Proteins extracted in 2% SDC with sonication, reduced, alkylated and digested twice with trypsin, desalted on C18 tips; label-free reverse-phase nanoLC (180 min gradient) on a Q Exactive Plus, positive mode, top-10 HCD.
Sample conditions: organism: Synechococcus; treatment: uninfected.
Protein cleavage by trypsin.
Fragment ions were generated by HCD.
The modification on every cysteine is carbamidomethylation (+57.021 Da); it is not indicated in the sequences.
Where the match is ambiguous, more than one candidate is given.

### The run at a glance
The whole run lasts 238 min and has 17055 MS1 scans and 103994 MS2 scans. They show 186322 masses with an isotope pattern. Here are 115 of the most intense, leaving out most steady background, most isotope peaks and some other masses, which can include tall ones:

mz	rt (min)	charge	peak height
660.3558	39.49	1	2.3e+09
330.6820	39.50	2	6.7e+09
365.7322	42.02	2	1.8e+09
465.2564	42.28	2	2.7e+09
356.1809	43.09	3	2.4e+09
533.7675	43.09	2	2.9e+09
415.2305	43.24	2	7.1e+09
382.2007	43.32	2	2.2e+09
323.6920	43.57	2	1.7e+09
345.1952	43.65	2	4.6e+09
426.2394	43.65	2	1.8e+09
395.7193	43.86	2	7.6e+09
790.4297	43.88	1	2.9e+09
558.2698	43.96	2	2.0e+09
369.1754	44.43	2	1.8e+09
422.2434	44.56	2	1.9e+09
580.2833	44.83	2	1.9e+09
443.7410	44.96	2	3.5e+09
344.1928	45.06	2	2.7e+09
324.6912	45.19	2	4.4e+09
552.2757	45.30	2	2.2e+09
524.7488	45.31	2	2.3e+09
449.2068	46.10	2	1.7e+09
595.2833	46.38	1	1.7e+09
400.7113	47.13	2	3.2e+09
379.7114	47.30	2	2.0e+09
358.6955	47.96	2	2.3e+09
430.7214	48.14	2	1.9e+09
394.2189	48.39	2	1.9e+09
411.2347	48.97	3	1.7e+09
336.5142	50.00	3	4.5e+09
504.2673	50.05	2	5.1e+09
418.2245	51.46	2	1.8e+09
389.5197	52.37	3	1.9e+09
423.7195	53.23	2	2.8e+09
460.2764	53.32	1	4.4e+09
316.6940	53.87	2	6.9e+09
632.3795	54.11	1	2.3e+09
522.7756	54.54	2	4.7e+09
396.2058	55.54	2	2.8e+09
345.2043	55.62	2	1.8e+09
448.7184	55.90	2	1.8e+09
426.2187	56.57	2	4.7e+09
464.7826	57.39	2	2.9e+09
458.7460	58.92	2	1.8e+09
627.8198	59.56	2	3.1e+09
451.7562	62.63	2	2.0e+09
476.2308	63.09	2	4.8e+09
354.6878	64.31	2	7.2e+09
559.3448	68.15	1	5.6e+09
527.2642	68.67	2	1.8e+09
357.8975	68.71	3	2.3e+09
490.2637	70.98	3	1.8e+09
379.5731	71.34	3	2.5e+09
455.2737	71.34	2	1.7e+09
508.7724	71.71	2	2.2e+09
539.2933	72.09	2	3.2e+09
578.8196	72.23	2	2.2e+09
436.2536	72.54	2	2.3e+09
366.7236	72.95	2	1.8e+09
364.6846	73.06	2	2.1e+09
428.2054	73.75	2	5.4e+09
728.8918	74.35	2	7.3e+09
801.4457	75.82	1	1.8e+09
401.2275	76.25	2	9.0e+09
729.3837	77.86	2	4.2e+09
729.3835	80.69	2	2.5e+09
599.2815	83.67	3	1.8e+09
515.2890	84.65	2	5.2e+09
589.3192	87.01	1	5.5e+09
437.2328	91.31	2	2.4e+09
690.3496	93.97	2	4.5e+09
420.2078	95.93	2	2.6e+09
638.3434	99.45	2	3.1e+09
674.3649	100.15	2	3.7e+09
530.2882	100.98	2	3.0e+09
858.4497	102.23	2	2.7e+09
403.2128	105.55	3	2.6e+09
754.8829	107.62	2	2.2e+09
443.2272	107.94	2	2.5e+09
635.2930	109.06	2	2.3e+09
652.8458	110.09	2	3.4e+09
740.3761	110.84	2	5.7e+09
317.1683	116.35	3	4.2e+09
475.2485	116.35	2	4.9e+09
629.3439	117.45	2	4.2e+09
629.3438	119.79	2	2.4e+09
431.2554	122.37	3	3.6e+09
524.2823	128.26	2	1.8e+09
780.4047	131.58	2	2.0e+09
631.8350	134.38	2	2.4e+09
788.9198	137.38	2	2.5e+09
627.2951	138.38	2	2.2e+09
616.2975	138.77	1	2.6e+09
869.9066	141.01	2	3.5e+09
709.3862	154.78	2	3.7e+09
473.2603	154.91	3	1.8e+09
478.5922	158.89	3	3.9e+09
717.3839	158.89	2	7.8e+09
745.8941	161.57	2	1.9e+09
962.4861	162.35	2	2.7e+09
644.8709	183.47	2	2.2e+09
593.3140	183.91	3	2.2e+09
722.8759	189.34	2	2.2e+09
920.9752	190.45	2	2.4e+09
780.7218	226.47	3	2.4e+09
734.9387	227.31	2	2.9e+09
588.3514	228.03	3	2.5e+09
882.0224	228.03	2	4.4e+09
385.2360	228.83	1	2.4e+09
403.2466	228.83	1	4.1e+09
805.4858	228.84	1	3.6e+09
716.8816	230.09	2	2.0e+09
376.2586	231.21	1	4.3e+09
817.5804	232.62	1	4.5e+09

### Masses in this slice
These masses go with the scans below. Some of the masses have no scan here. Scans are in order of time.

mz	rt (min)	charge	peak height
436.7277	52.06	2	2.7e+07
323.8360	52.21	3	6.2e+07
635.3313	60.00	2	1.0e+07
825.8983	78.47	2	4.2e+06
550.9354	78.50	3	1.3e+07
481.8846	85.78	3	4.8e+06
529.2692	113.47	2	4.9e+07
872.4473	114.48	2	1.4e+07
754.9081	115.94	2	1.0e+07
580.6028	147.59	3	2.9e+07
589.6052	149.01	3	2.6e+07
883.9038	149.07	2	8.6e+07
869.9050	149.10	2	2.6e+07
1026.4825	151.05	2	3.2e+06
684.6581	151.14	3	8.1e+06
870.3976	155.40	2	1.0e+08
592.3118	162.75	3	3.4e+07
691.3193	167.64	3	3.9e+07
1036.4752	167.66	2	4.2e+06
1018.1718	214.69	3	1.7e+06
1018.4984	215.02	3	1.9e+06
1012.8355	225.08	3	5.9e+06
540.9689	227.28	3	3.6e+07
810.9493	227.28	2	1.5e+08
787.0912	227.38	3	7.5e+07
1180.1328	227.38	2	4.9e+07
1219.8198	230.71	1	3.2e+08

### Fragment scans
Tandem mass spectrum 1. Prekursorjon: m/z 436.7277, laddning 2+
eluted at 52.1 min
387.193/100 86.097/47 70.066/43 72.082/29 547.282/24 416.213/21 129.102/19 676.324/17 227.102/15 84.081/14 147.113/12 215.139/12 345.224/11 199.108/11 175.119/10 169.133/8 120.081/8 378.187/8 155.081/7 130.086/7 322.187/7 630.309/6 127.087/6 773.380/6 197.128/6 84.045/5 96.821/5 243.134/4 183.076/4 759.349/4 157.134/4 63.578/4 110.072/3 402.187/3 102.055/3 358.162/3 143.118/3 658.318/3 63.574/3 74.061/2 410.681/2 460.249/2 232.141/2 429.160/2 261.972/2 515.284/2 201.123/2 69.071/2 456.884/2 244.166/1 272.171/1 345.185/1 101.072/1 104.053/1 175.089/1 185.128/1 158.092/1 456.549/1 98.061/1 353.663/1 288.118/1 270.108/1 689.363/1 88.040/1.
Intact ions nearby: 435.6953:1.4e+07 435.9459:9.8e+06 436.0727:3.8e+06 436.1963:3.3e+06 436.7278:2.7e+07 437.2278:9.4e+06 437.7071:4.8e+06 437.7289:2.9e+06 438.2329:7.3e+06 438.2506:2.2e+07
Marked peaks: 175.119 y1 +R; 232.141 y2 +G; 345.224 y3 +I; 460.249 y4 +D; 547.282 y5 +S; 676.324 y6 +E; 773.380 y7 +P; 387.193 y7++; 197.128 b2 +VP; 158.092 y1-NH3; 658.318 y6-H2O; 378.187 y7-H2O++; 169.133 a2; 199.108 int PE-CO; 227.102 int PE; 429.160 int PESD; 70.066 imm P; 72.082 imm V; 84.045 imm E-H2O; 86.097 imm L/I; 88.040 imm D; 102.055 imm E
Putative peptide: VPESDIGR
Match confidence: 0.99
Also possible: none
Looks chimeric with: IEDVPGDK (2+, m/z 436.72): 147.113 y1; 243.134 b2; 358.162 b3; 416.213 y4; 515.284 y5; 630.309 y6; 759.349 y7

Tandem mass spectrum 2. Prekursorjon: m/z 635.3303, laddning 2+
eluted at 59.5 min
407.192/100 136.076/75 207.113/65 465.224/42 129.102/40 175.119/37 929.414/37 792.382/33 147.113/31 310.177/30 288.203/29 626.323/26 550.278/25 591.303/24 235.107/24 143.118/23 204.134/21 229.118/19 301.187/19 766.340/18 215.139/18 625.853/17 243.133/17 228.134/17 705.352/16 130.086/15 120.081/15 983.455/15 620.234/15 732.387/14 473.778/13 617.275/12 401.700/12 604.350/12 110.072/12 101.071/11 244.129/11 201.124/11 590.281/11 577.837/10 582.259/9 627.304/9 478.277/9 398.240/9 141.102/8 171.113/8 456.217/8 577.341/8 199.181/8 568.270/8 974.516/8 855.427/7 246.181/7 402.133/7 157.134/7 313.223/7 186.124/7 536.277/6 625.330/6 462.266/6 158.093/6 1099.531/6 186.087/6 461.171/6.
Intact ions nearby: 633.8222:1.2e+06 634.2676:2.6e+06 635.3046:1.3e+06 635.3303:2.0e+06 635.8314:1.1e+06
Marked peaks: 175.119 y1 +R; 462.266 y4 +STV; 591.303 y5 +E; 705.352 y7 +GG; 792.382 y8 +S; 465.224 y9++ +H; 550.278 y11++ +GL; 171.113 b2 +GI; 228.134 b3 +G; 478.277 b5 +LH; 158.093 y1-NH3; 456.217 y9-H2O++; 143.118 a2; 626.323 precursor-H2O++; 110.072 imm H
Putative peptide: GIGLHSGGESTVR
Match confidence: 0.99
Also possible: none

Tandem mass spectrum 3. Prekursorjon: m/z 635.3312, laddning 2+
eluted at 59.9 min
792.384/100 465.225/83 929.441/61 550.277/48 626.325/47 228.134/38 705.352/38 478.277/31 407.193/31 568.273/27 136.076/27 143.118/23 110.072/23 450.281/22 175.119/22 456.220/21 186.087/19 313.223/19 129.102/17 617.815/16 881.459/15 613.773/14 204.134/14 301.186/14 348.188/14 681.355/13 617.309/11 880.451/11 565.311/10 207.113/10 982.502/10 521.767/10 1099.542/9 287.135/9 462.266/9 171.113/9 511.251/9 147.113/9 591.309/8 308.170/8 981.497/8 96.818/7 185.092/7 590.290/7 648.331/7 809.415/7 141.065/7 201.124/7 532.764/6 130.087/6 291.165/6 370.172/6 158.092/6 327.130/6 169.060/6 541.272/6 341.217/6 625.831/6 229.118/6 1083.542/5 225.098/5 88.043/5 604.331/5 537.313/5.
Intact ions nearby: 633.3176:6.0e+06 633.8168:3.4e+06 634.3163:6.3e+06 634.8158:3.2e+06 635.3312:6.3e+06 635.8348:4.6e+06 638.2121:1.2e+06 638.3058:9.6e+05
The same precursor as scan 2 and at about the same time. Shared peaks include that scan's b5, y1, y4, y5, y7, y8, y9++ and y11++.
Marked peaks: 175.119 y1 +R; 462.266 y4 +STV; 591.309 y5 +E; 648.331 y6 +G; 705.352 y7 +G; 792.384 y8 +S; 929.441 y9 +H; 465.225 y9++; 521.767 y10++ +L; 1099.542 y11 +G; 550.277 y11++; 171.113 b2 +GI; 228.134 b3 +G; 341.217 b4 +L; 478.277 b5 +H; 565.311 b6 +S; 158.092 y1-NH3; 456.220 y9-H2O++; 541.272 y11-H2O++; 143.118 a2; 313.223 a4; 450.281 a5; 537.313 a6; 626.325 precursor-H2O++; 201.124 int TV; 225.098 int HS; 308.170 int GLH; 110.072 imm H
Putative peptide: GIGLHSGGESTVR
Match confidence: 0.99
Also possible: none

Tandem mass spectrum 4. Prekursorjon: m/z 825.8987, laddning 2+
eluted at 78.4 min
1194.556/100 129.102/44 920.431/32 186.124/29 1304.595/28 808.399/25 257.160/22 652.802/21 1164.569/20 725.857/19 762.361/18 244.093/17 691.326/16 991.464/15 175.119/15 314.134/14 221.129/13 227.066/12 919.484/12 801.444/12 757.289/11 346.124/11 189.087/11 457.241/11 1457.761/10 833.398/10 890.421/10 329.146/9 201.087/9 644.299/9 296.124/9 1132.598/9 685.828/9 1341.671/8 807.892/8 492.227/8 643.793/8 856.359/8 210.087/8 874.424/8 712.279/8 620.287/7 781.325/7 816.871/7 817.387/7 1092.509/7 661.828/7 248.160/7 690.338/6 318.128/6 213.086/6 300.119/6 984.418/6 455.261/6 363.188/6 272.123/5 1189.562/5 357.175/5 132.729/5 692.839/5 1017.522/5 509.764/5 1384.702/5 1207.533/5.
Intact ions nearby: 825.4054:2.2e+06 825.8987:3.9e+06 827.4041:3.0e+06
Marked peaks: 175.119 y1 +R; 757.289 y6; 856.359 y7 +V; 984.418 y8 +Q; 1194.556 y10 +PL; 661.828 y11++ +K; 690.338 y12++ +G; 725.857 y13++ +A; 201.087 b2 +AE; 272.123 b3 +A; 329.146 b4 +G; 457.241 b5 +K; 817.387 precursor-NH3++; 257.160 int AGK
Putative peptide: AEAGKPLQVYSGCDR
Match confidence: 0.99
Also possible: none

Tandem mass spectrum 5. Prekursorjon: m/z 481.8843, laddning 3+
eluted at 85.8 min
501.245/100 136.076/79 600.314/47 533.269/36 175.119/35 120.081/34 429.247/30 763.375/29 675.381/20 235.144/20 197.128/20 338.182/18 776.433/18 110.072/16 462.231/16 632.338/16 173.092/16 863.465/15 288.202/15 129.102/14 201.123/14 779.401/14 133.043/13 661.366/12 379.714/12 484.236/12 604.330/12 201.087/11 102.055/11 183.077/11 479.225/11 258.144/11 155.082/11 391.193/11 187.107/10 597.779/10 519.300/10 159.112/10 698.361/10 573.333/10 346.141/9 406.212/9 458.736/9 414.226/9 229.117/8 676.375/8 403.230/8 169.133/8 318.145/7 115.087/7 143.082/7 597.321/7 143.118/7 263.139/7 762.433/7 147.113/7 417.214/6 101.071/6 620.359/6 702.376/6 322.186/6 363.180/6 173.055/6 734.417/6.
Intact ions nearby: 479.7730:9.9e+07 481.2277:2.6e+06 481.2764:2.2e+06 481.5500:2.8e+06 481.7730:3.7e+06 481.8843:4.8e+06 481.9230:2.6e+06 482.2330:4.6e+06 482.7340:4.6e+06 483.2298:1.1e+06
Marked peaks: 175.119 y1 +R; 391.193 y3 +SE; 462.231 y4 +A; 533.269 y5 +A; 632.338 y6 +V; 779.401 y7 +F; 458.736 y8++ +H; 597.779 y10++ +DY; 102.055 imm E; 110.072 imm H; 120.081 imm F; 136.076 imm Y
Putative peptide: M(ox)TDYHFVAASER picked at isotope +1
Match confidence: 0.99
Also possible: none

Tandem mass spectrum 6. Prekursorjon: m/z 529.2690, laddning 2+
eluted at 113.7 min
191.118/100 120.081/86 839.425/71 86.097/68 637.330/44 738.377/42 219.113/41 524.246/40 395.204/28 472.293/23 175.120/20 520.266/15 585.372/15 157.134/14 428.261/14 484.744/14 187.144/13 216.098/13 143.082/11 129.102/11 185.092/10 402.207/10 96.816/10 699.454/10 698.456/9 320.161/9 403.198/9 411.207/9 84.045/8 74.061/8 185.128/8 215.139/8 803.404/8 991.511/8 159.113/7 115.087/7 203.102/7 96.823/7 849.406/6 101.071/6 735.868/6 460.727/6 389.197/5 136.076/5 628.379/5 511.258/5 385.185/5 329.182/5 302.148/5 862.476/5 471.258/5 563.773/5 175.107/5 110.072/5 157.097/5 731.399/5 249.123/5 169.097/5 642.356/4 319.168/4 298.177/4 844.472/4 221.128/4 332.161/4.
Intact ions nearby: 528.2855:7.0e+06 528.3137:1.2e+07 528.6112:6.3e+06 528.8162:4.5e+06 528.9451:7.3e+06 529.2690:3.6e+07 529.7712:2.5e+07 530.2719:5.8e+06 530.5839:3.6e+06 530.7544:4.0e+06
Marked peaks: 175.120 y1 +R; 395.204 y3 +GY; 524.246 y4 +E; 637.330 y5 +L; 319.168 y5++; 738.377 y6 +T; 839.425 y7 +T; 219.113 b2 +AF; 320.161 b3 +T; 411.207 y7-H2O++; 484.744 y8-H2O++; 302.148 b3-H2O; 403.198 b4-H2O; 191.118 a2; 520.266 precursor-H2O++; 175.107 int TT-CO; 185.092 int TT-H2O; 187.144 int TL-CO; 203.102 int TT; 215.139 int TL; 221.128 int FT-CO; 249.123 int FT; 74.061 imm T; 84.045 imm E-H2O; 86.097 imm L/I; 120.081 imm F; 136.076 imm Y
Putative peptide: AFTTLEGYR
Match confidence: 0.99
Also possible: none

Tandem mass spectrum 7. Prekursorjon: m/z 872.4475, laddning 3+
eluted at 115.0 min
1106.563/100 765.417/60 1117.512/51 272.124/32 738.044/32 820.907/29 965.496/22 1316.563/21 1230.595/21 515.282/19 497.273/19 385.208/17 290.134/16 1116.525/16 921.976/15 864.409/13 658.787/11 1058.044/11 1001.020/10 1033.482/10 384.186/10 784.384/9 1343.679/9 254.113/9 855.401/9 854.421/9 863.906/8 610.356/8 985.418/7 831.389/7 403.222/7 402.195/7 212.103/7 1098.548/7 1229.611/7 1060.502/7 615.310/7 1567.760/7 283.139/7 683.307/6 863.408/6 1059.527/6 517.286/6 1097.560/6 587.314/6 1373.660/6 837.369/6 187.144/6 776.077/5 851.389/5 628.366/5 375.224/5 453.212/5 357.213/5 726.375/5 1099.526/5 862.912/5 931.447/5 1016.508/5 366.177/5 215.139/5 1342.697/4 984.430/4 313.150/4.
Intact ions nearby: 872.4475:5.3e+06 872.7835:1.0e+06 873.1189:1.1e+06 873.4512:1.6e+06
Marked peaks: 517.286 y10++; 765.417 y15++; 921.976 y18++ +TPD; 965.496 y19++ +S; 1001.020 y20++ +A; 1058.044 y21++ +N; 1106.563 y22++ +P; 290.134 b3 +TST; 403.222 b4 +L; 1059.527 b21++; 1097.560 y22-H2O++; 272.124 b3-H2O; 385.208 b4-H2O; 375.224 a4; 283.139 int PNA; 313.150 int QPS; 497.273 int PASLQ
Putative peptide: TSTLPNASTPDPASLQPSVRPGAHGR picked at isotope +1
Match confidence: 0.90
Also possible: none

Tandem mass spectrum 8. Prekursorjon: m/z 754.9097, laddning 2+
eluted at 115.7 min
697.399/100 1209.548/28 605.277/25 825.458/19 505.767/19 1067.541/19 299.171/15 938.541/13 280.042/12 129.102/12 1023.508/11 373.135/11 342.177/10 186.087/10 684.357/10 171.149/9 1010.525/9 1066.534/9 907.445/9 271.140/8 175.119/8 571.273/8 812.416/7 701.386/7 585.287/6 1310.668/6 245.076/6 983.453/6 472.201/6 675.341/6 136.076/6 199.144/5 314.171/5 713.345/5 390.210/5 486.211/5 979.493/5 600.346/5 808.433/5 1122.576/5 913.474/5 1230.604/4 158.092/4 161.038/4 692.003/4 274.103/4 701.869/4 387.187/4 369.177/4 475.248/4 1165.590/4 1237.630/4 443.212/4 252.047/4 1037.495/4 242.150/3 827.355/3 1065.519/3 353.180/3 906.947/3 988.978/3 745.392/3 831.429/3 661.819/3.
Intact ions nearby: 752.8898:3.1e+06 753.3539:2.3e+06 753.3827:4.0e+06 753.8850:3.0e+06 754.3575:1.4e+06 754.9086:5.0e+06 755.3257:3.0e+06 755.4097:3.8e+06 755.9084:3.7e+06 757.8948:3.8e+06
Marked peaks: 175.119 y1 +R; 390.210 y4 +GTG; 600.346 y6 +PL; 697.399 y7 +P; 825.458 y8 +Q; 938.541 y9 +L; 1310.668 y12 +DEQ; 199.144 b2 +VV; 314.171 b3 +D; 443.212 b4 +E; 571.273 b5 +Q; 684.357 b6 +L; 812.416 b7 +Q; 158.092 y1-NH3; 808.433 y8-NH3; 171.149 a2; 373.135 int DEQ; 472.201 int VDEQ
Putative peptide: VVDEQLQPPLGTGR
Match confidence: 0.99
Also possible: none

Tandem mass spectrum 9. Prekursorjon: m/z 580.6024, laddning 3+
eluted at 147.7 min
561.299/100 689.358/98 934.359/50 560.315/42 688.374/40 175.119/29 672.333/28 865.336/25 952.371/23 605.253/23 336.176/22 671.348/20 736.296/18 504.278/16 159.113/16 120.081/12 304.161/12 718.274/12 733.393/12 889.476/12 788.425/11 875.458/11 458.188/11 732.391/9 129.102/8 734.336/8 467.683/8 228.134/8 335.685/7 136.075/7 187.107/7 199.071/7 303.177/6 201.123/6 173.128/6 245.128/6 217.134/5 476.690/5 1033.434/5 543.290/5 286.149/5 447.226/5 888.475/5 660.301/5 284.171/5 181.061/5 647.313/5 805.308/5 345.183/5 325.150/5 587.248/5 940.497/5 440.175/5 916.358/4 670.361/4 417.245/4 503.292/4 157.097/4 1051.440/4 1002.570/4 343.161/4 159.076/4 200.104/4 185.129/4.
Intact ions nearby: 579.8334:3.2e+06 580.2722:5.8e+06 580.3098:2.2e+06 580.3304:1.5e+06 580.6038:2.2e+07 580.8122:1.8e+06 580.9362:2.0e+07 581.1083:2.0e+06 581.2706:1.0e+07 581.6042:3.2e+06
Marked peaks: 175.119 y1 +R; 304.161 y2 +Q(deam); 417.245 y3 +I; 504.278 y4 +S; 561.299 y5 +G; 689.358 y6 +Q; 345.183 y6++; 788.425 y7 +V; 875.458 y8 +S; 245.128 b2 +FP; 605.253 b6; 736.296 b7 +M; 865.336 b8 +E; 952.371 b9 +S; 1051.440 b10 +V; 286.149 y2-H2O; 543.290 y5-H2O; 671.348 y6-H2O; 672.333 y6-NH3; 336.176 y6-H2O++; 660.301 y12-H2O++; 587.248 b6-H2O; 934.359 b9-H2O; 1033.434 b10-H2O; 217.134 a2; 159.076 int SA; 159.113 int SV-CO; 173.128 int SI-CO; 187.107 int SV; 201.123 int SI; 228.134 int VQ; 343.161 int PSAS; 458.188 int PSASD; 120.081 imm F
Putative peptide: FPSASDMESVQGSIQ(deam)R
Match confidence: 0.90
Also possible: none

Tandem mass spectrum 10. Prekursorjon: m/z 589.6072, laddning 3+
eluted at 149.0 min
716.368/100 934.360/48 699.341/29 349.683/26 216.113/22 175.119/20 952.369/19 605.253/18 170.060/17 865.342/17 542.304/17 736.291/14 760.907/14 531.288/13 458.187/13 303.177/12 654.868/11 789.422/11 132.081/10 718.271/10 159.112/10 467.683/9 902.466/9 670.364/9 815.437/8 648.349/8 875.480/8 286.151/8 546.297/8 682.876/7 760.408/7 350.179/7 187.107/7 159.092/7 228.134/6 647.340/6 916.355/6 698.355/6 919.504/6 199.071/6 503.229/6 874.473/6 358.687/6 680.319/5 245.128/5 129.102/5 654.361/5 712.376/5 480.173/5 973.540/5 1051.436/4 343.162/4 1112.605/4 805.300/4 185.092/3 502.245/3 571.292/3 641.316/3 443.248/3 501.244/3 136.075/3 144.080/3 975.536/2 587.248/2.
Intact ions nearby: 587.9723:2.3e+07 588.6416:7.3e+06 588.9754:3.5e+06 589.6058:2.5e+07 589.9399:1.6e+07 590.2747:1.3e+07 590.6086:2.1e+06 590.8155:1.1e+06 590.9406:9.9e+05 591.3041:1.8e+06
Compared with scan 9, this peptide measures about 27.01 Da heavier. The peaks in common include scan 9's b2, b6, b7, b8, b9, b10 and y1. Shifted by that mass, divided by the ion's charge: scan 9's y4 to 531.288, y6 to 716.368, y6++ to 358.687, y7 to 815.437, y8 to 902.466.
Marked peaks: 175.119 y1 +R; 303.177 y2 +Q; 531.288 y4 +S(fo)I; 716.368 y6 +QG; 358.687 y6++; 815.437 y7 +V; 902.466 y8 +S; 245.128 b2 +FP; 605.253 b6; 736.291 b7 +M; 865.342 b8 +E; 952.369 b9 +S; 1051.436 b10 +V; 286.151 y2-NH3; 698.355 y6-H2O; 699.341 y6-NH3; 349.683 y6-H2O++; 587.248 b6-H2O; 934.360 b9-H2O; 159.112 int SV-CO; 185.092 int PS; 187.107 int SV; 228.134 int VQ; 343.162 int PSAS; 458.187 int PSASD
Putative peptide: FPSASDMESVQGS(fo)IQR
Match confidence: 0.85
Also possible: none

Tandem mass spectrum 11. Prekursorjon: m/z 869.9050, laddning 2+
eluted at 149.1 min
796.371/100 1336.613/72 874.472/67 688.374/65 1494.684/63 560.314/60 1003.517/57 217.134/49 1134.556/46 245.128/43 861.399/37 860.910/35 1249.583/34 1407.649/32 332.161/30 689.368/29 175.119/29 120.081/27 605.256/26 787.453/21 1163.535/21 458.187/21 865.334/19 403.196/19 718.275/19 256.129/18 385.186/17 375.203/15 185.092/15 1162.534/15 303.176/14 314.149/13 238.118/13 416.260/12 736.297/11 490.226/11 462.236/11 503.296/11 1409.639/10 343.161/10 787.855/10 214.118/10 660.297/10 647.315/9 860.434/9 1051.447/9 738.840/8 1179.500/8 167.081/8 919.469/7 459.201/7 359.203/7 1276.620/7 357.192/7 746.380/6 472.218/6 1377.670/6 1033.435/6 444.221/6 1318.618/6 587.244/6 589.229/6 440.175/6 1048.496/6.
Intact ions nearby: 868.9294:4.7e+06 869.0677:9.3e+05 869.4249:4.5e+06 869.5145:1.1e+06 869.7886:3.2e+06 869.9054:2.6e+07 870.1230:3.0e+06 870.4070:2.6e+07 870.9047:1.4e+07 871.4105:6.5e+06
Relative to scan 9, this peptide measures about 0.99 Da lighter. The peaks in common include that scan's b2, b6, b7, b8, b10 and y1. Moved by the same mass: scan 9's y2 to 303.176, y3 to 416.260, y4 to 503.296, y5 to 560.314, y6 to 688.374.
Marked peaks: 175.119 y1 +R; 303.176 y2 +Q; 416.260 y3 +I; 503.296 y4 +S; 560.314 y5 +G; 688.374 y6 +Q; 874.472 y8 +SV; 1003.517 y9 +E; 1134.556 y10 +M; 1249.583 y11 +D; 1336.613 y12 +S; 1407.649 y13 +A; 1494.684 y14 +S; 796.371 y15++ +P; 245.128 b2 +FP; 332.161 b3 +S; 403.196 b4 +A; 490.226 b5 +S; 605.256 b6 +D; 736.297 b7 +M; 865.334 b8 +E; 1051.447 b10 +SV; 1179.500 b11 +Q; 1318.618 y12-H2O; 660.297 y12-NH3++; 738.840 y14-H2O++; 787.855 y15-NH3++; 314.149 b3-H2O; 385.186 b4-H2O; 472.218 b5-H2O; 587.244 b6-H2O; 1033.435 b10-H2O; 217.134 a2; 375.203 a4; 462.236 a5; 860.910 precursor-H2O++; 861.399 precursor-NH3++; 167.081 int PS-H2O; 185.092 int PS; 238.118 int PSA-H2O; 256.129 int PSA; 343.161 int PSAS; 458.187 int PSASD; 589.229 int PSASDM; 120.081 imm F
Putative peptide: FPSASDMESVQGSIQR
Match confidence: 0.99
Also possible: none

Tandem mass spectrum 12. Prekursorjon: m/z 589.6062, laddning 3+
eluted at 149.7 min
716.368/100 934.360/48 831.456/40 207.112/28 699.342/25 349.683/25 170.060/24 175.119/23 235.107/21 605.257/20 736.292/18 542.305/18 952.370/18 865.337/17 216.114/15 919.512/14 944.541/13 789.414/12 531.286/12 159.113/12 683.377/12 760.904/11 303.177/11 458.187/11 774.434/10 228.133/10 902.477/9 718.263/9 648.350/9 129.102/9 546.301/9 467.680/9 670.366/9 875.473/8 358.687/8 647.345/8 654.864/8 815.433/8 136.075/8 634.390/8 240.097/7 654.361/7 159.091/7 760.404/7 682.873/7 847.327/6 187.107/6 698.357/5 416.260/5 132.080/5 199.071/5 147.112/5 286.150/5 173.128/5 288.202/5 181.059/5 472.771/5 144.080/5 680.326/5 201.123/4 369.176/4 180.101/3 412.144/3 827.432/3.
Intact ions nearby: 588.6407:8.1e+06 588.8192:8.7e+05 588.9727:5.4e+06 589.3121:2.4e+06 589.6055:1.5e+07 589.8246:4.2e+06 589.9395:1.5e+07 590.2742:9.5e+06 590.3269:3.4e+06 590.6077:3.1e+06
The same precursor as scan 10. Recurring here: that scan's b9, y1, y2, y4, y6, y6++, y7 and y8.
Marked peaks: 175.119 y1 +R; 303.177 y2 +Q; 416.260 y3 +I; 531.286 y4 +S(fo); 716.368 y6 +QG; 358.687 y6++; 815.433 y7 +V; 902.477 y8 +S; 605.257 b6; 736.292 b7 +M; 865.337 b8 +E; 952.370 b9 +S; 286.150 y2-NH3; 698.357 y6-H2O; 699.342 y6-NH3; 349.683 y6-H2O++; 847.327 b8-H2O; 934.360 b9-H2O; 159.113 int SV-CO; 187.107 int SV; 228.133 int VQ; 458.187 int PSASD
Putative peptide: FPSASDMESVQGS(fo)IQR
Match confidence: 0.90
Also possible: none

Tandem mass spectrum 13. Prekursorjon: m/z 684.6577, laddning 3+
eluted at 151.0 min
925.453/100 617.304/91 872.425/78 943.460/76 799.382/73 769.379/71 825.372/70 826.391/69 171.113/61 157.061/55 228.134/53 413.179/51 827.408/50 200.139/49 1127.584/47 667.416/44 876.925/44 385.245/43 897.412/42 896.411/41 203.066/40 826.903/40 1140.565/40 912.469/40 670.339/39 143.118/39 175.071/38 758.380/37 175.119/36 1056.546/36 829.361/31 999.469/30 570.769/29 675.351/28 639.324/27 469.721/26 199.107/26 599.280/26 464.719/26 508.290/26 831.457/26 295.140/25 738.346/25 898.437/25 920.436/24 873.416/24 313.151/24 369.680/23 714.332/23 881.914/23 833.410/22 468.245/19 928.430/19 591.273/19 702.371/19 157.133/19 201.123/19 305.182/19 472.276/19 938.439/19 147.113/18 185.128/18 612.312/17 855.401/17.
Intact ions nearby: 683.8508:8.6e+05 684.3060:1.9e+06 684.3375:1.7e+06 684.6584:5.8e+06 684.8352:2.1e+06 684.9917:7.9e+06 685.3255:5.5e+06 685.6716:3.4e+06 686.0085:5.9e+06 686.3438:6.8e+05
Marked peaks: 147.113 y1 +K; 305.182 y3 +GT; 468.245 y4 +Y; 670.339 y6 +TT; 799.382 y7 +E; 912.469 y8 +I; 639.324 y11++ +HDL; 769.379 y13++ +PY; 876.925 y15++ +TN; 925.453 y16++ +P; 617.304 y16+++; 203.066 b2 +SD; 175.071 a2; 295.140 int PTN-H2O; 313.151 int PTN
Putative peptide: SDPTNPYHDLIETTYGTK
Match confidence: 0.99
Also possible: none

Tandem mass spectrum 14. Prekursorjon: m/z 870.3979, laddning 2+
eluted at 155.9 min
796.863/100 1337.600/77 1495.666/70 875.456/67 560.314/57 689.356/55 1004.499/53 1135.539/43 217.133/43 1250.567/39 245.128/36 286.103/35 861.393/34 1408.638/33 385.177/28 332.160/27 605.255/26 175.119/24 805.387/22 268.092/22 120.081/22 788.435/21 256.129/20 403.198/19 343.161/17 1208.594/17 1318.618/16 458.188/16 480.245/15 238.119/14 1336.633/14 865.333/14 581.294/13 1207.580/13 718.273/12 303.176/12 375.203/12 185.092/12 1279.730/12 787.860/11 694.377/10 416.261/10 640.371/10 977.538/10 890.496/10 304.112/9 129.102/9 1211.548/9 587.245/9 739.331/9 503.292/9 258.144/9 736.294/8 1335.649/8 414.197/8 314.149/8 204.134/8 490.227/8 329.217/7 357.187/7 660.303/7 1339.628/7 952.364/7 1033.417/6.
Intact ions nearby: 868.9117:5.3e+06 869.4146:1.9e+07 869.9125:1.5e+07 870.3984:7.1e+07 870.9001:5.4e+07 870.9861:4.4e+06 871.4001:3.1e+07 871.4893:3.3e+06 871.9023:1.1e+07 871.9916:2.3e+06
The same neutral mass as scan 9, at another charge, but 8 min later. A modification may sit on another residue here, which would move the fragments between the two sites. The peaks in common include that scan's b2, b6, b7, b8, b9, y1, y6 and y8.
Marked peaks: 175.119 y1 +R; 303.176 y2 +Q; 416.261 y3 +I; 503.292 y4 +S; 560.314 y5 +G; 689.356 y6 +Q(deam); 875.456 y8 +SV; 1004.499 y9 +E; 1135.539 y10 +M; 1250.567 y11 +D; 1337.600 y12 +S; 1408.638 y13 +A; 1495.666 y14 +S; 796.863 y15++ +P; 245.128 b2 +FP; 332.160 b3 +S; 403.198 b4 +A; 490.227 b5 +S; 605.255 b6 +D; 736.294 b7 +M; 865.333 b8 +E; 952.364 b9 +S; 660.303 y12-H2O++; 739.331 y14-H2O++; 787.860 y15-H2O++; 314.149 b3-H2O; 587.245 b6-H2O; 217.133 a2; 375.203 a4; 861.393 precursor-H2O++; 185.092 int PS; 238.119 int PSA-H2O; 256.129 int PSA; 258.144 int GSI; 343.161 int PSAS; 458.188 int PSASD; 120.081 imm F
Putative peptide: FPSASDMESVQ(deam)GSIQR
Match confidence: 0.99
Also possible: none

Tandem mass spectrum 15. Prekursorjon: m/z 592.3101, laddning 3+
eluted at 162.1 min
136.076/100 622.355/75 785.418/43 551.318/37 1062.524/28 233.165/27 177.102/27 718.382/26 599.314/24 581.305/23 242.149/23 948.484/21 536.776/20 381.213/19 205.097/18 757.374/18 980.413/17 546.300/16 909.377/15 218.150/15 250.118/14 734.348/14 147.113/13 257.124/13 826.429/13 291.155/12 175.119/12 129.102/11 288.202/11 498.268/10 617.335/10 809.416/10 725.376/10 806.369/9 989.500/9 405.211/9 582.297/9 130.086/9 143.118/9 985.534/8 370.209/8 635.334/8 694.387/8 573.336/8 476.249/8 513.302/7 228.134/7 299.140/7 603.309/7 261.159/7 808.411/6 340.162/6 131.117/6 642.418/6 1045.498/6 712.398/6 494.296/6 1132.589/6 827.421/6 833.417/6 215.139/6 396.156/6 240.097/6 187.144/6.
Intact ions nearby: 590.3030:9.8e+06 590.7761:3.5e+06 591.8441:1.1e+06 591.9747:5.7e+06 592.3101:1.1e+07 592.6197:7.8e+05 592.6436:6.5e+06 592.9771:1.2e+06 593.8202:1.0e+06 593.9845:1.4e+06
Marked peaks: 147.113 y1 +K; 218.150 y2 +A; 381.213 y3 +Y; 494.296 y4 +L; 551.318 y5 +G; 622.355 y6 +A; 785.418 y7 +Y; 948.484 y8 +Y; 1062.524 y9 +N; 242.149 b2 +IQ; 370.209 b3 +Q; 498.268 b4 +Q; 599.314 b5 +T; 712.398 b6 +I; 989.500 b8 +NY; 129.102 y1-H2O; 130.086 y1-NH3; 1045.498 y9-NH3; 581.305 b5-H2O; 694.387 b6-H2O; 809.416 b7-NH3; 187.144 int TI-CO; 215.139 int TI; 228.134 int IN; 257.124 int QQ; 405.211 int YAGL; 136.076 imm Y
Putative peptide: IQQQTINYYAGLYAK picked at isotope +1
Match confidence: 0.90
Also possible: none

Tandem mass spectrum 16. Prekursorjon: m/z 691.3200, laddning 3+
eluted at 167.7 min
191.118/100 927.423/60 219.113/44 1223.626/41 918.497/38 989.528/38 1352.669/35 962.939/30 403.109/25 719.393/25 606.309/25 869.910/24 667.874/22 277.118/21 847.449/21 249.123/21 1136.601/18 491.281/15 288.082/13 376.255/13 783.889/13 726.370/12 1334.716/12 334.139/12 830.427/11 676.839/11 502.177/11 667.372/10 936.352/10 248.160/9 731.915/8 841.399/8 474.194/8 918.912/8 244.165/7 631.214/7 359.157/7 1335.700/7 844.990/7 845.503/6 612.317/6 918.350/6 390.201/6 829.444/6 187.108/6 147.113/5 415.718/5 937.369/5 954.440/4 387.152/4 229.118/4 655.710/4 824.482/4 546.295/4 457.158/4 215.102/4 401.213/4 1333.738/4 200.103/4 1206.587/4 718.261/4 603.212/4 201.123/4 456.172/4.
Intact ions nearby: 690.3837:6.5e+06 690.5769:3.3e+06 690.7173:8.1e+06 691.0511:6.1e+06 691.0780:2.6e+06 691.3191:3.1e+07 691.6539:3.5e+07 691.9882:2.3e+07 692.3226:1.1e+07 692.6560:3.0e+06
Marked peaks: 147.113 y1 +K; 248.160 y2 +T; 376.255 y3 +K; 491.281 y4 +D; 606.309 y5 +D; 719.393 y6 +I; 847.449 y7 +Q; 918.497 y8 +A; 989.528 y9 +A; 1136.601 y10 +F; 1223.626 y11 +S; 612.317 y11++; 1352.669 y12 +E; 676.839 y12++; 726.370 y13++ +V; 783.889 y14++ +D; 841.399 y15++ +D; 869.910 y16++ +G; 927.423 y17++ +D; 962.939 y18++ +A; 219.113 b2 +FA; 334.139 b3 +D; 936.352 b9; 829.444 y7-H2O; 830.427 y7-NH3; 415.718 y7-NH3++; 918.912 y17-NH3++; 918.350 b9-H2O; 191.118 a2; 187.108 int DV-CO; 200.103 int AQ; 201.123 int VE-CO; 215.102 int DV; 229.118 int VE; 288.082 int DGD; 359.157 int DDK; 387.152 int GDDV; 403.109 int DGDD
Putative peptide: FADGDDVESFAAQIDDKTK
Match confidence: 0.99
Also possible: none

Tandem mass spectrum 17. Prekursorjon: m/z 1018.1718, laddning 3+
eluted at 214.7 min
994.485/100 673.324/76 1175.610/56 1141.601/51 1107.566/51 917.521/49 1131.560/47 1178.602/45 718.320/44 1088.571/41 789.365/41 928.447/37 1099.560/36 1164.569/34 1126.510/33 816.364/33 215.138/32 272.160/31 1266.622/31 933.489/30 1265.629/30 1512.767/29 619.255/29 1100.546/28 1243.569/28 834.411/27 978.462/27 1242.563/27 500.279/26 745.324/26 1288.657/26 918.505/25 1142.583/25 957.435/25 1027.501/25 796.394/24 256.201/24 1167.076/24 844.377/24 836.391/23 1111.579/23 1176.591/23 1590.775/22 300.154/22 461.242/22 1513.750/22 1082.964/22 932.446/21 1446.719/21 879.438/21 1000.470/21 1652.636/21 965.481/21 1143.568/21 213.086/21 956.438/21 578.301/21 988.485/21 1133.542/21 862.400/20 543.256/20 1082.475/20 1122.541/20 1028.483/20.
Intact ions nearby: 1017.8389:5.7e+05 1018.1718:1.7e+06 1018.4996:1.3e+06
Marked peaks: 917.521 y9; 1088.571 y11 +GN; 1175.610 y12 +S; 1131.560 y23++; 1167.076 y24++ +A; 300.154 b3 +ADI; 619.255 b6 +MGM; 718.320 b7 +V; 789.365 b8 +A; 957.435 b10 +PA; 1242.563 b13 +GPM; 1099.560 y23-CH4SO++; 1122.541 y23-H2O++; 272.160 a3; 1243.569 b13 isotope
Putative peptide: ADIMGMVAPAGPMYQAGTLSGNPLAM(ox)TAGIK picked at isotope +2
Match confidence: 0.90
Also possible: none

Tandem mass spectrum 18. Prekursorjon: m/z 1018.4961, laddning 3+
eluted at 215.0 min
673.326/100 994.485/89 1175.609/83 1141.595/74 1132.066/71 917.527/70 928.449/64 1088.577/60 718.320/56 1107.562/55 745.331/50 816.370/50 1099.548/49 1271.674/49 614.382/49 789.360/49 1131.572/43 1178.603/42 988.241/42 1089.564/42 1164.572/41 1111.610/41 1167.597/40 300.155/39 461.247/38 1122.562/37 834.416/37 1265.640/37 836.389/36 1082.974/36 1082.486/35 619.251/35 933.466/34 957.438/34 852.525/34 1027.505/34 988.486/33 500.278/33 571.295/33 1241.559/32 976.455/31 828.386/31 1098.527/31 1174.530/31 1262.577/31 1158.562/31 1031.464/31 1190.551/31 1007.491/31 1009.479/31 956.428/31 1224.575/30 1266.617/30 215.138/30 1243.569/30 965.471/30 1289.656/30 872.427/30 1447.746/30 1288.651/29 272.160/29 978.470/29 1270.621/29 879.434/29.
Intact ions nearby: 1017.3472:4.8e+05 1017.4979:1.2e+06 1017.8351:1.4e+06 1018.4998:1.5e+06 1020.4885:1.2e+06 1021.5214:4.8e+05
Marked peaks: 917.527 y9; 1088.577 y11 +GN; 1175.609 y12 +S; 1132.066 y23++; 1167.597 y24++ +A; 300.155 b3 +ADI; 619.251 b6 +MGM; 718.320 b7 +V; 789.360 b8 +A; 957.438 b10 +PA; 1111.610 y12-CH4SO; 1158.562 y12-NH3; 1271.674 y13-NH3; 1224.575 b13-H2O; 272.160 a3
Putative peptide: ADIMGMVAPAGPMYQ(deam)AGTLSGNPLAM(ox)TAGIK picked at isotope +2
Match confidence: 0.40
Also possible: ADIMGMVAPAGPMYQAGTLSGN(deam)PLAM(ox)TAGIK picked at isotope +2 (prob. 0.25); ADIMGMVAPAGPMYQAGTLSGNPLAM(ox)TAGIK picked at isotope +3 (prob. 0.20)
Deamidation and a 13C precursor both add about 1 Da.

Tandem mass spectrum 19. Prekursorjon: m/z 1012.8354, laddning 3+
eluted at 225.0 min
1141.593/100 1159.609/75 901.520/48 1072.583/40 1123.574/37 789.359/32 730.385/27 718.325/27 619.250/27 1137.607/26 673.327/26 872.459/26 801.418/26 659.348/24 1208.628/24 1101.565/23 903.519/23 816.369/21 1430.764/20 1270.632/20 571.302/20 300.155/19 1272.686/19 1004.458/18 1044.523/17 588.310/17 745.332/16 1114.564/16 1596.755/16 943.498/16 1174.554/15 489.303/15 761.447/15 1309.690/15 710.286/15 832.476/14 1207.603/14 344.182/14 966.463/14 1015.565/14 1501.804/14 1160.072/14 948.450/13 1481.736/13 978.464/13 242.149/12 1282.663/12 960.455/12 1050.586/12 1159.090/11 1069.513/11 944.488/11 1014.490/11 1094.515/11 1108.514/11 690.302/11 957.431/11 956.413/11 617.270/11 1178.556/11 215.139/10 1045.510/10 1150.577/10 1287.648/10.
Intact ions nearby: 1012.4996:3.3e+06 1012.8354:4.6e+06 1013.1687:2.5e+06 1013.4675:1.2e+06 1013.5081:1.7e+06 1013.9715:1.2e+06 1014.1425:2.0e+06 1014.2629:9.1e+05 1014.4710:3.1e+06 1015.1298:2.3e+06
Marked peaks: 489.303 y5; 901.520 y9; 1015.565 y10 +N; 1072.583 y11 +G; 1159.609 y12 +S; 1272.686 y13 +L; 1430.764 y15 +GT; 1501.804 y16 +A; 1123.574 y23++; 1159.090 y24++ +A; 1208.628 y25++ +V; 300.155 b3 +ADI; 619.250 b6 +MGM; 718.325 b7 +V; 789.359 b8 +A; 1014.490 b11 +PAG; 1141.593 y12-H2O; 571.302 y12-H2O++; 1114.564 y23-H2O++; 1150.577 y24-NH3++; 215.139 int TL; 242.149 int AGI
Putative peptide: ADIMGMVAPAGPMYQAGTLSGNPLAMTAGIK picked at isotope +2
Match confidence: 0.90
Also possible: none

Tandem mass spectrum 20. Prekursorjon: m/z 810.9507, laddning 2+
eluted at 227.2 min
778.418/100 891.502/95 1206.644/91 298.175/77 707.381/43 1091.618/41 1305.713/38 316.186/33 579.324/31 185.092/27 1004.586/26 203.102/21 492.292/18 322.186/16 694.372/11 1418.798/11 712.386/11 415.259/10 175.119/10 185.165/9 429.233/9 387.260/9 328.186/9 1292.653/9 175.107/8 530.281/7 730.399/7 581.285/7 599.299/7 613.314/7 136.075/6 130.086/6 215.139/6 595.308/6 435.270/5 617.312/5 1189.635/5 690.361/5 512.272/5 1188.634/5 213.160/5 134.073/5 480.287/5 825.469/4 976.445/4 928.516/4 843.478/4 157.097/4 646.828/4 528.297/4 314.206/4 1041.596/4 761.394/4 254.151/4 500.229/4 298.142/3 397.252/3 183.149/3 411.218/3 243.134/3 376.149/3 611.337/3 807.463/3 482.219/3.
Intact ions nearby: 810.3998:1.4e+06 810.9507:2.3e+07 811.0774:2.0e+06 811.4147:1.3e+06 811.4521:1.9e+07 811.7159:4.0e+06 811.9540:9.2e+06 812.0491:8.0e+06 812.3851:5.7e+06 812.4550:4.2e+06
Marked peaks: 175.119 y1 +R; 322.186 y2 +F; 435.270 y3 +I; 492.292 y4 +G; 579.324 y5 +S; 707.381 y6 +Q; 778.418 y7 +A; 891.502 y8 +L; 1004.586 y9 +L; 1091.618 y10 +S; 1206.644 y11 +D; 1305.713 y12 +V; 1418.798 y13 +L; 203.102 b2 +TT; 316.186 b3 +L; 530.281 b5 +VD; 617.312 b6 +S; 730.399 b7 +L; 843.478 b8 +L; 690.361 y6-NH3; 761.394 y7-NH3; 1188.634 y11-H2O; 595.308 y11-NH3++; 185.092 b2-H2O; 298.175 b3-H2O; 512.272 b5-H2O; 599.299 b6-H2O; 712.386 b7-H2O; 825.469 b8-H2O; 175.107 a2; 185.165 int LV-CO; 213.160 int LV; 215.139 int TL; 314.206 int TLV; 328.186 int LVD; 429.233 int TLVD; 1189.635 y11-H2O isotope
Putative peptide: TTLVDSLLAQSGIFR
Match confidence: 0.99
Also possible: none

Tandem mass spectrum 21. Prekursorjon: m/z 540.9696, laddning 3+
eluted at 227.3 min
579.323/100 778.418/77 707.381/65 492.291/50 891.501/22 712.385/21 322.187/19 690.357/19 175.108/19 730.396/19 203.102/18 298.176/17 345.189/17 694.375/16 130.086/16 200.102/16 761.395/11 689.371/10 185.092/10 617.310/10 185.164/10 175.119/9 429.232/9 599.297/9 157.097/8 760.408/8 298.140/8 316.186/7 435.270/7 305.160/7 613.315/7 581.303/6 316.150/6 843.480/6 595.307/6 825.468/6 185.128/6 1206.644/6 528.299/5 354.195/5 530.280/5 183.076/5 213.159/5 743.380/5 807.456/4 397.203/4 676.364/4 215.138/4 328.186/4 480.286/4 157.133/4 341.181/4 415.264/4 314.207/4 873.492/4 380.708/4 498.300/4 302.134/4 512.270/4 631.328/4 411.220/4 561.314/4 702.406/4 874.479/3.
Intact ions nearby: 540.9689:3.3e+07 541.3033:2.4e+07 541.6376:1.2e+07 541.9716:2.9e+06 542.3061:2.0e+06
Same neutral mass as scan 20, at another charge and at about the same time. The peaks in common include that scan's y2, y3, y4, y5, y6, y7, y8 and y11.
Marked peaks: 175.119 y1 +R; 322.187 y2 +F; 435.270 y3 +I; 492.291 y4 +G; 579.323 y5 +S; 707.381 y6 +Q; 354.195 y6++; 778.418 y7 +A; 891.501 y8 +L; 1206.644 y11 +DSL; 203.102 b2 +TT; 316.186 b3 +L; 530.280 b5 +VD; 617.310 b6 +S; 730.396 b7 +L; 843.480 b8 +L; 305.160 y2-NH3; 561.314 y5-H2O; 689.371 y6-H2O; 690.357 y6-NH3; 345.189 y6-H2O++; 760.408 y7-H2O; 761.395 y7-NH3; 380.708 y7-H2O++; 873.492 y8-H2O; 874.479 y8-NH3; 595.307 y11-NH3++; 185.092 b2-H2O; 298.176 b3-H2O; 512.270 b5-H2O; 599.297 b6-H2O; 712.385 b7-H2O; 825.468 b8-H2O; 175.108 a2; 702.406 a7; 157.133 int LA-CO; 185.128 int LA; 185.164 int LV-CO; 200.102 int AQ; 213.159 int LV; 215.138 int TL; 298.140 int DSL-H2O; 302.134 int VDS; 314.207 int TLV; 316.150 int DSL; 328.186 int LVD; 429.232 int TLVD
Putative peptide: TTLVDSLLAQSGIFR
Match confidence: 0.99
Also possible: none

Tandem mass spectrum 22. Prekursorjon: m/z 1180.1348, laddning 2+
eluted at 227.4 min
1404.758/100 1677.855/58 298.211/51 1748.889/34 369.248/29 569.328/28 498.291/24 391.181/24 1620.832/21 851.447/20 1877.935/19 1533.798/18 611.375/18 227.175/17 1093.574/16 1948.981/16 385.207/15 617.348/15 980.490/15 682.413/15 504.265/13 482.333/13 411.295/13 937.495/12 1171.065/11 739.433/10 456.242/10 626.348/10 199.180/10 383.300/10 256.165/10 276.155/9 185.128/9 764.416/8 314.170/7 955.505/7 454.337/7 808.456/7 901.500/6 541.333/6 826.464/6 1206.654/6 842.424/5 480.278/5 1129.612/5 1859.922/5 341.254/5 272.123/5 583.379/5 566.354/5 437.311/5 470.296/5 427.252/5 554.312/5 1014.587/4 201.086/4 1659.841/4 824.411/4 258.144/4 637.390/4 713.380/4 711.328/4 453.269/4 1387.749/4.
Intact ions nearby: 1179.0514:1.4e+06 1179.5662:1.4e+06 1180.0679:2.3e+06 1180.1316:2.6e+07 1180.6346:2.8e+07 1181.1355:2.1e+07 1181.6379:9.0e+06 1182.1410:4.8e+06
Marked peaks: 276.155 y2 +EK; 391.181 y3 +D; 504.265 y4 +I; 617.348 y5 +L; 764.416 y6 +F; 851.447 y7 +S; 980.490 y8 +E; 1093.574 y9 +L; 1206.654 y10 +L; 1404.758 y12 +PT; 1533.798 y13 +E; 1620.832 y14 +S; 1677.855 y15 +G; 1748.889 y16 +A; 1877.935 y17 +E; 1948.981 y18 +A; 227.175 b2 +LI; 298.211 b3 +A; 411.295 b4 +L; 482.333 b5 +A; 611.375 b6 +E; 682.413 b7 +A; 739.433 b8 +G; 826.464 b9 +S; 955.505 b10 +E; 258.144 y2-H2O; 1659.841 y15-H2O; 1859.922 y17-H2O; 808.456 b9-H2O; 937.495 b10-H2O; 199.180 a2; 383.300 a4; 454.337 a5; 583.379 a6; 185.128 int IA; 201.086 int AE; 256.165 int ALA; 272.123 int AEA; 314.170 int LAE; 369.248 int IALA; 385.207 int ALAE
Putative peptide: LIALAEAGSEPTLLESFLIDEK
Match confidence: 0.99
Also possible: none

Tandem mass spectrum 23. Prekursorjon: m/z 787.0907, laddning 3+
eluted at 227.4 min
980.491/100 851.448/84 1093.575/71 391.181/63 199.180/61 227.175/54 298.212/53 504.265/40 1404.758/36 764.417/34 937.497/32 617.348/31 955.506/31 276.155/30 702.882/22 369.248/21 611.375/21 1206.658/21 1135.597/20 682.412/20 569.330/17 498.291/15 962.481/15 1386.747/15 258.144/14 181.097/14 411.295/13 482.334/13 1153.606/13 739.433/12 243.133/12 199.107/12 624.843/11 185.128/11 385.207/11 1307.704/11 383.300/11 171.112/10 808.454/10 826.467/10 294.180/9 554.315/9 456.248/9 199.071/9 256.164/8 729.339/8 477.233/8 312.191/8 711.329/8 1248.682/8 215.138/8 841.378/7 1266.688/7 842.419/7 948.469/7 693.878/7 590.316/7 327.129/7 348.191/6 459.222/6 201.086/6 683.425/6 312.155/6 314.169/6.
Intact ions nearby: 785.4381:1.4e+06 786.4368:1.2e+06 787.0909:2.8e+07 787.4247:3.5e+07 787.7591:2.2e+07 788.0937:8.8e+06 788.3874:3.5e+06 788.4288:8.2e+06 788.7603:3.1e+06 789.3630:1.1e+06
The same neutral mass as scan 22, at another charge and at about the same time. Shared peaks include scan 22's y4, y5, y6, y7, y8, y9, y10 and y12.
Marked peaks: 276.155 y2 +EK; 391.181 y3 +D; 504.265 y4 +I; 617.348 y5 +L; 764.417 y6 +F; 851.448 y7 +S; 980.491 y8 +E; 1093.575 y9 +L; 1206.658 y10 +L; 1307.704 y11 +T; 1404.758 y12 +P; 702.882 y12++; 227.175 b2 +LI; 298.212 b3 +A; 411.295 b4 +L; 482.334 b5 +A; 611.375 b6 +E; 682.412 b7 +A; 739.433 b8 +G; 826.467 b9 +S; 955.506 b10 +E; 1153.606 b12 +PT; 1266.688 b13 +L; 258.144 y2-H2O; 962.481 y8-H2O; 1386.747 y12-H2O; 693.878 y12-H2O++; 808.454 b9-H2O; 937.497 b10-H2O; 1135.597 b12-H2O; 1248.682 b13-H2O; 199.180 a2; 383.300 a4; 171.112 int PT-CO; 181.097 int PT-H2O; 185.128 int IA; 199.107 int PT; 201.086 int AE; 215.138 int TL; 243.133 int LE; 256.164 int ALA; 294.180 int PTL-H2O; 312.191 int PTL; 314.169 int LAE; 348.191 int SFL; 369.248 int IALA; 385.207 int ALAE; 477.233 int LESF; 554.315 int PTLLE
Putative peptide: LIALAEAGSEPTLLESFLIDEK
Match confidence: 0.99
Also possible: none

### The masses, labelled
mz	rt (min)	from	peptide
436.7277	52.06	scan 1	VPESDIGR
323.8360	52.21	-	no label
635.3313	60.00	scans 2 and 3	GIGLHSGGESTVR
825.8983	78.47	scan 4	AEAGKPLQVYSGCDR
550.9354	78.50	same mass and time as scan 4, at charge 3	AEAGKPLQVYSGCDR
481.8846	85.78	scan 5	M(ox)TDYHFVAASER picked at isotope +1
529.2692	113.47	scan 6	AFTTLEGYR
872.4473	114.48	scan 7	TSTLPNASTPDPASLQPSVRPGAHGR picked at isotope +1
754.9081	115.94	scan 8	VVDEQLQPPLGTGR
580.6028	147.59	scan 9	FPSASDMESVQGSIQ(deam)R
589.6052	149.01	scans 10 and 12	FPSASDMESVQGS(fo)IQR
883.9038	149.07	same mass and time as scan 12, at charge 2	FPSASDMESVQGS(fo)IQR
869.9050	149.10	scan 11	FPSASDMESVQGSIQR
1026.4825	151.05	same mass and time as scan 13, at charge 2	SDPTNPYHDLIETTYGTK
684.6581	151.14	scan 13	SDPTNPYHDLIETTYGTK
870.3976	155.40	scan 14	FPSASDMESVQ(deam)GSIQR
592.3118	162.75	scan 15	IQQQTINYYAGLYAK picked at isotope +1
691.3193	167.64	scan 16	FADGDDVESFAAQIDDKTK
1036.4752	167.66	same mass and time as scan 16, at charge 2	FADGDDVESFAAQIDDKTK
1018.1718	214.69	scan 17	ADIMGMVAPAGPMYQAGTLSGNPLAM(ox)TAGIK picked at isotope +2
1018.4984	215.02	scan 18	ADIMGMVAPAGPMYQ(deam)AGTLSGNPLAM(ox)TAGIK picked at isotope +2 (uncertain)
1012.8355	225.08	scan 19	ADIMGMVAPAGPMYQAGTLSGNPLAMTAGIK picked at isotope +2
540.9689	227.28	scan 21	TTLVDSLLAQSGIFR
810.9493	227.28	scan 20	TTLVDSLLAQSGIFR
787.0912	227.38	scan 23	LIALAEAGSEPTLLESFLIDEK
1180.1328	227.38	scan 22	LIALAEAGSEPTLLESFLIDEK
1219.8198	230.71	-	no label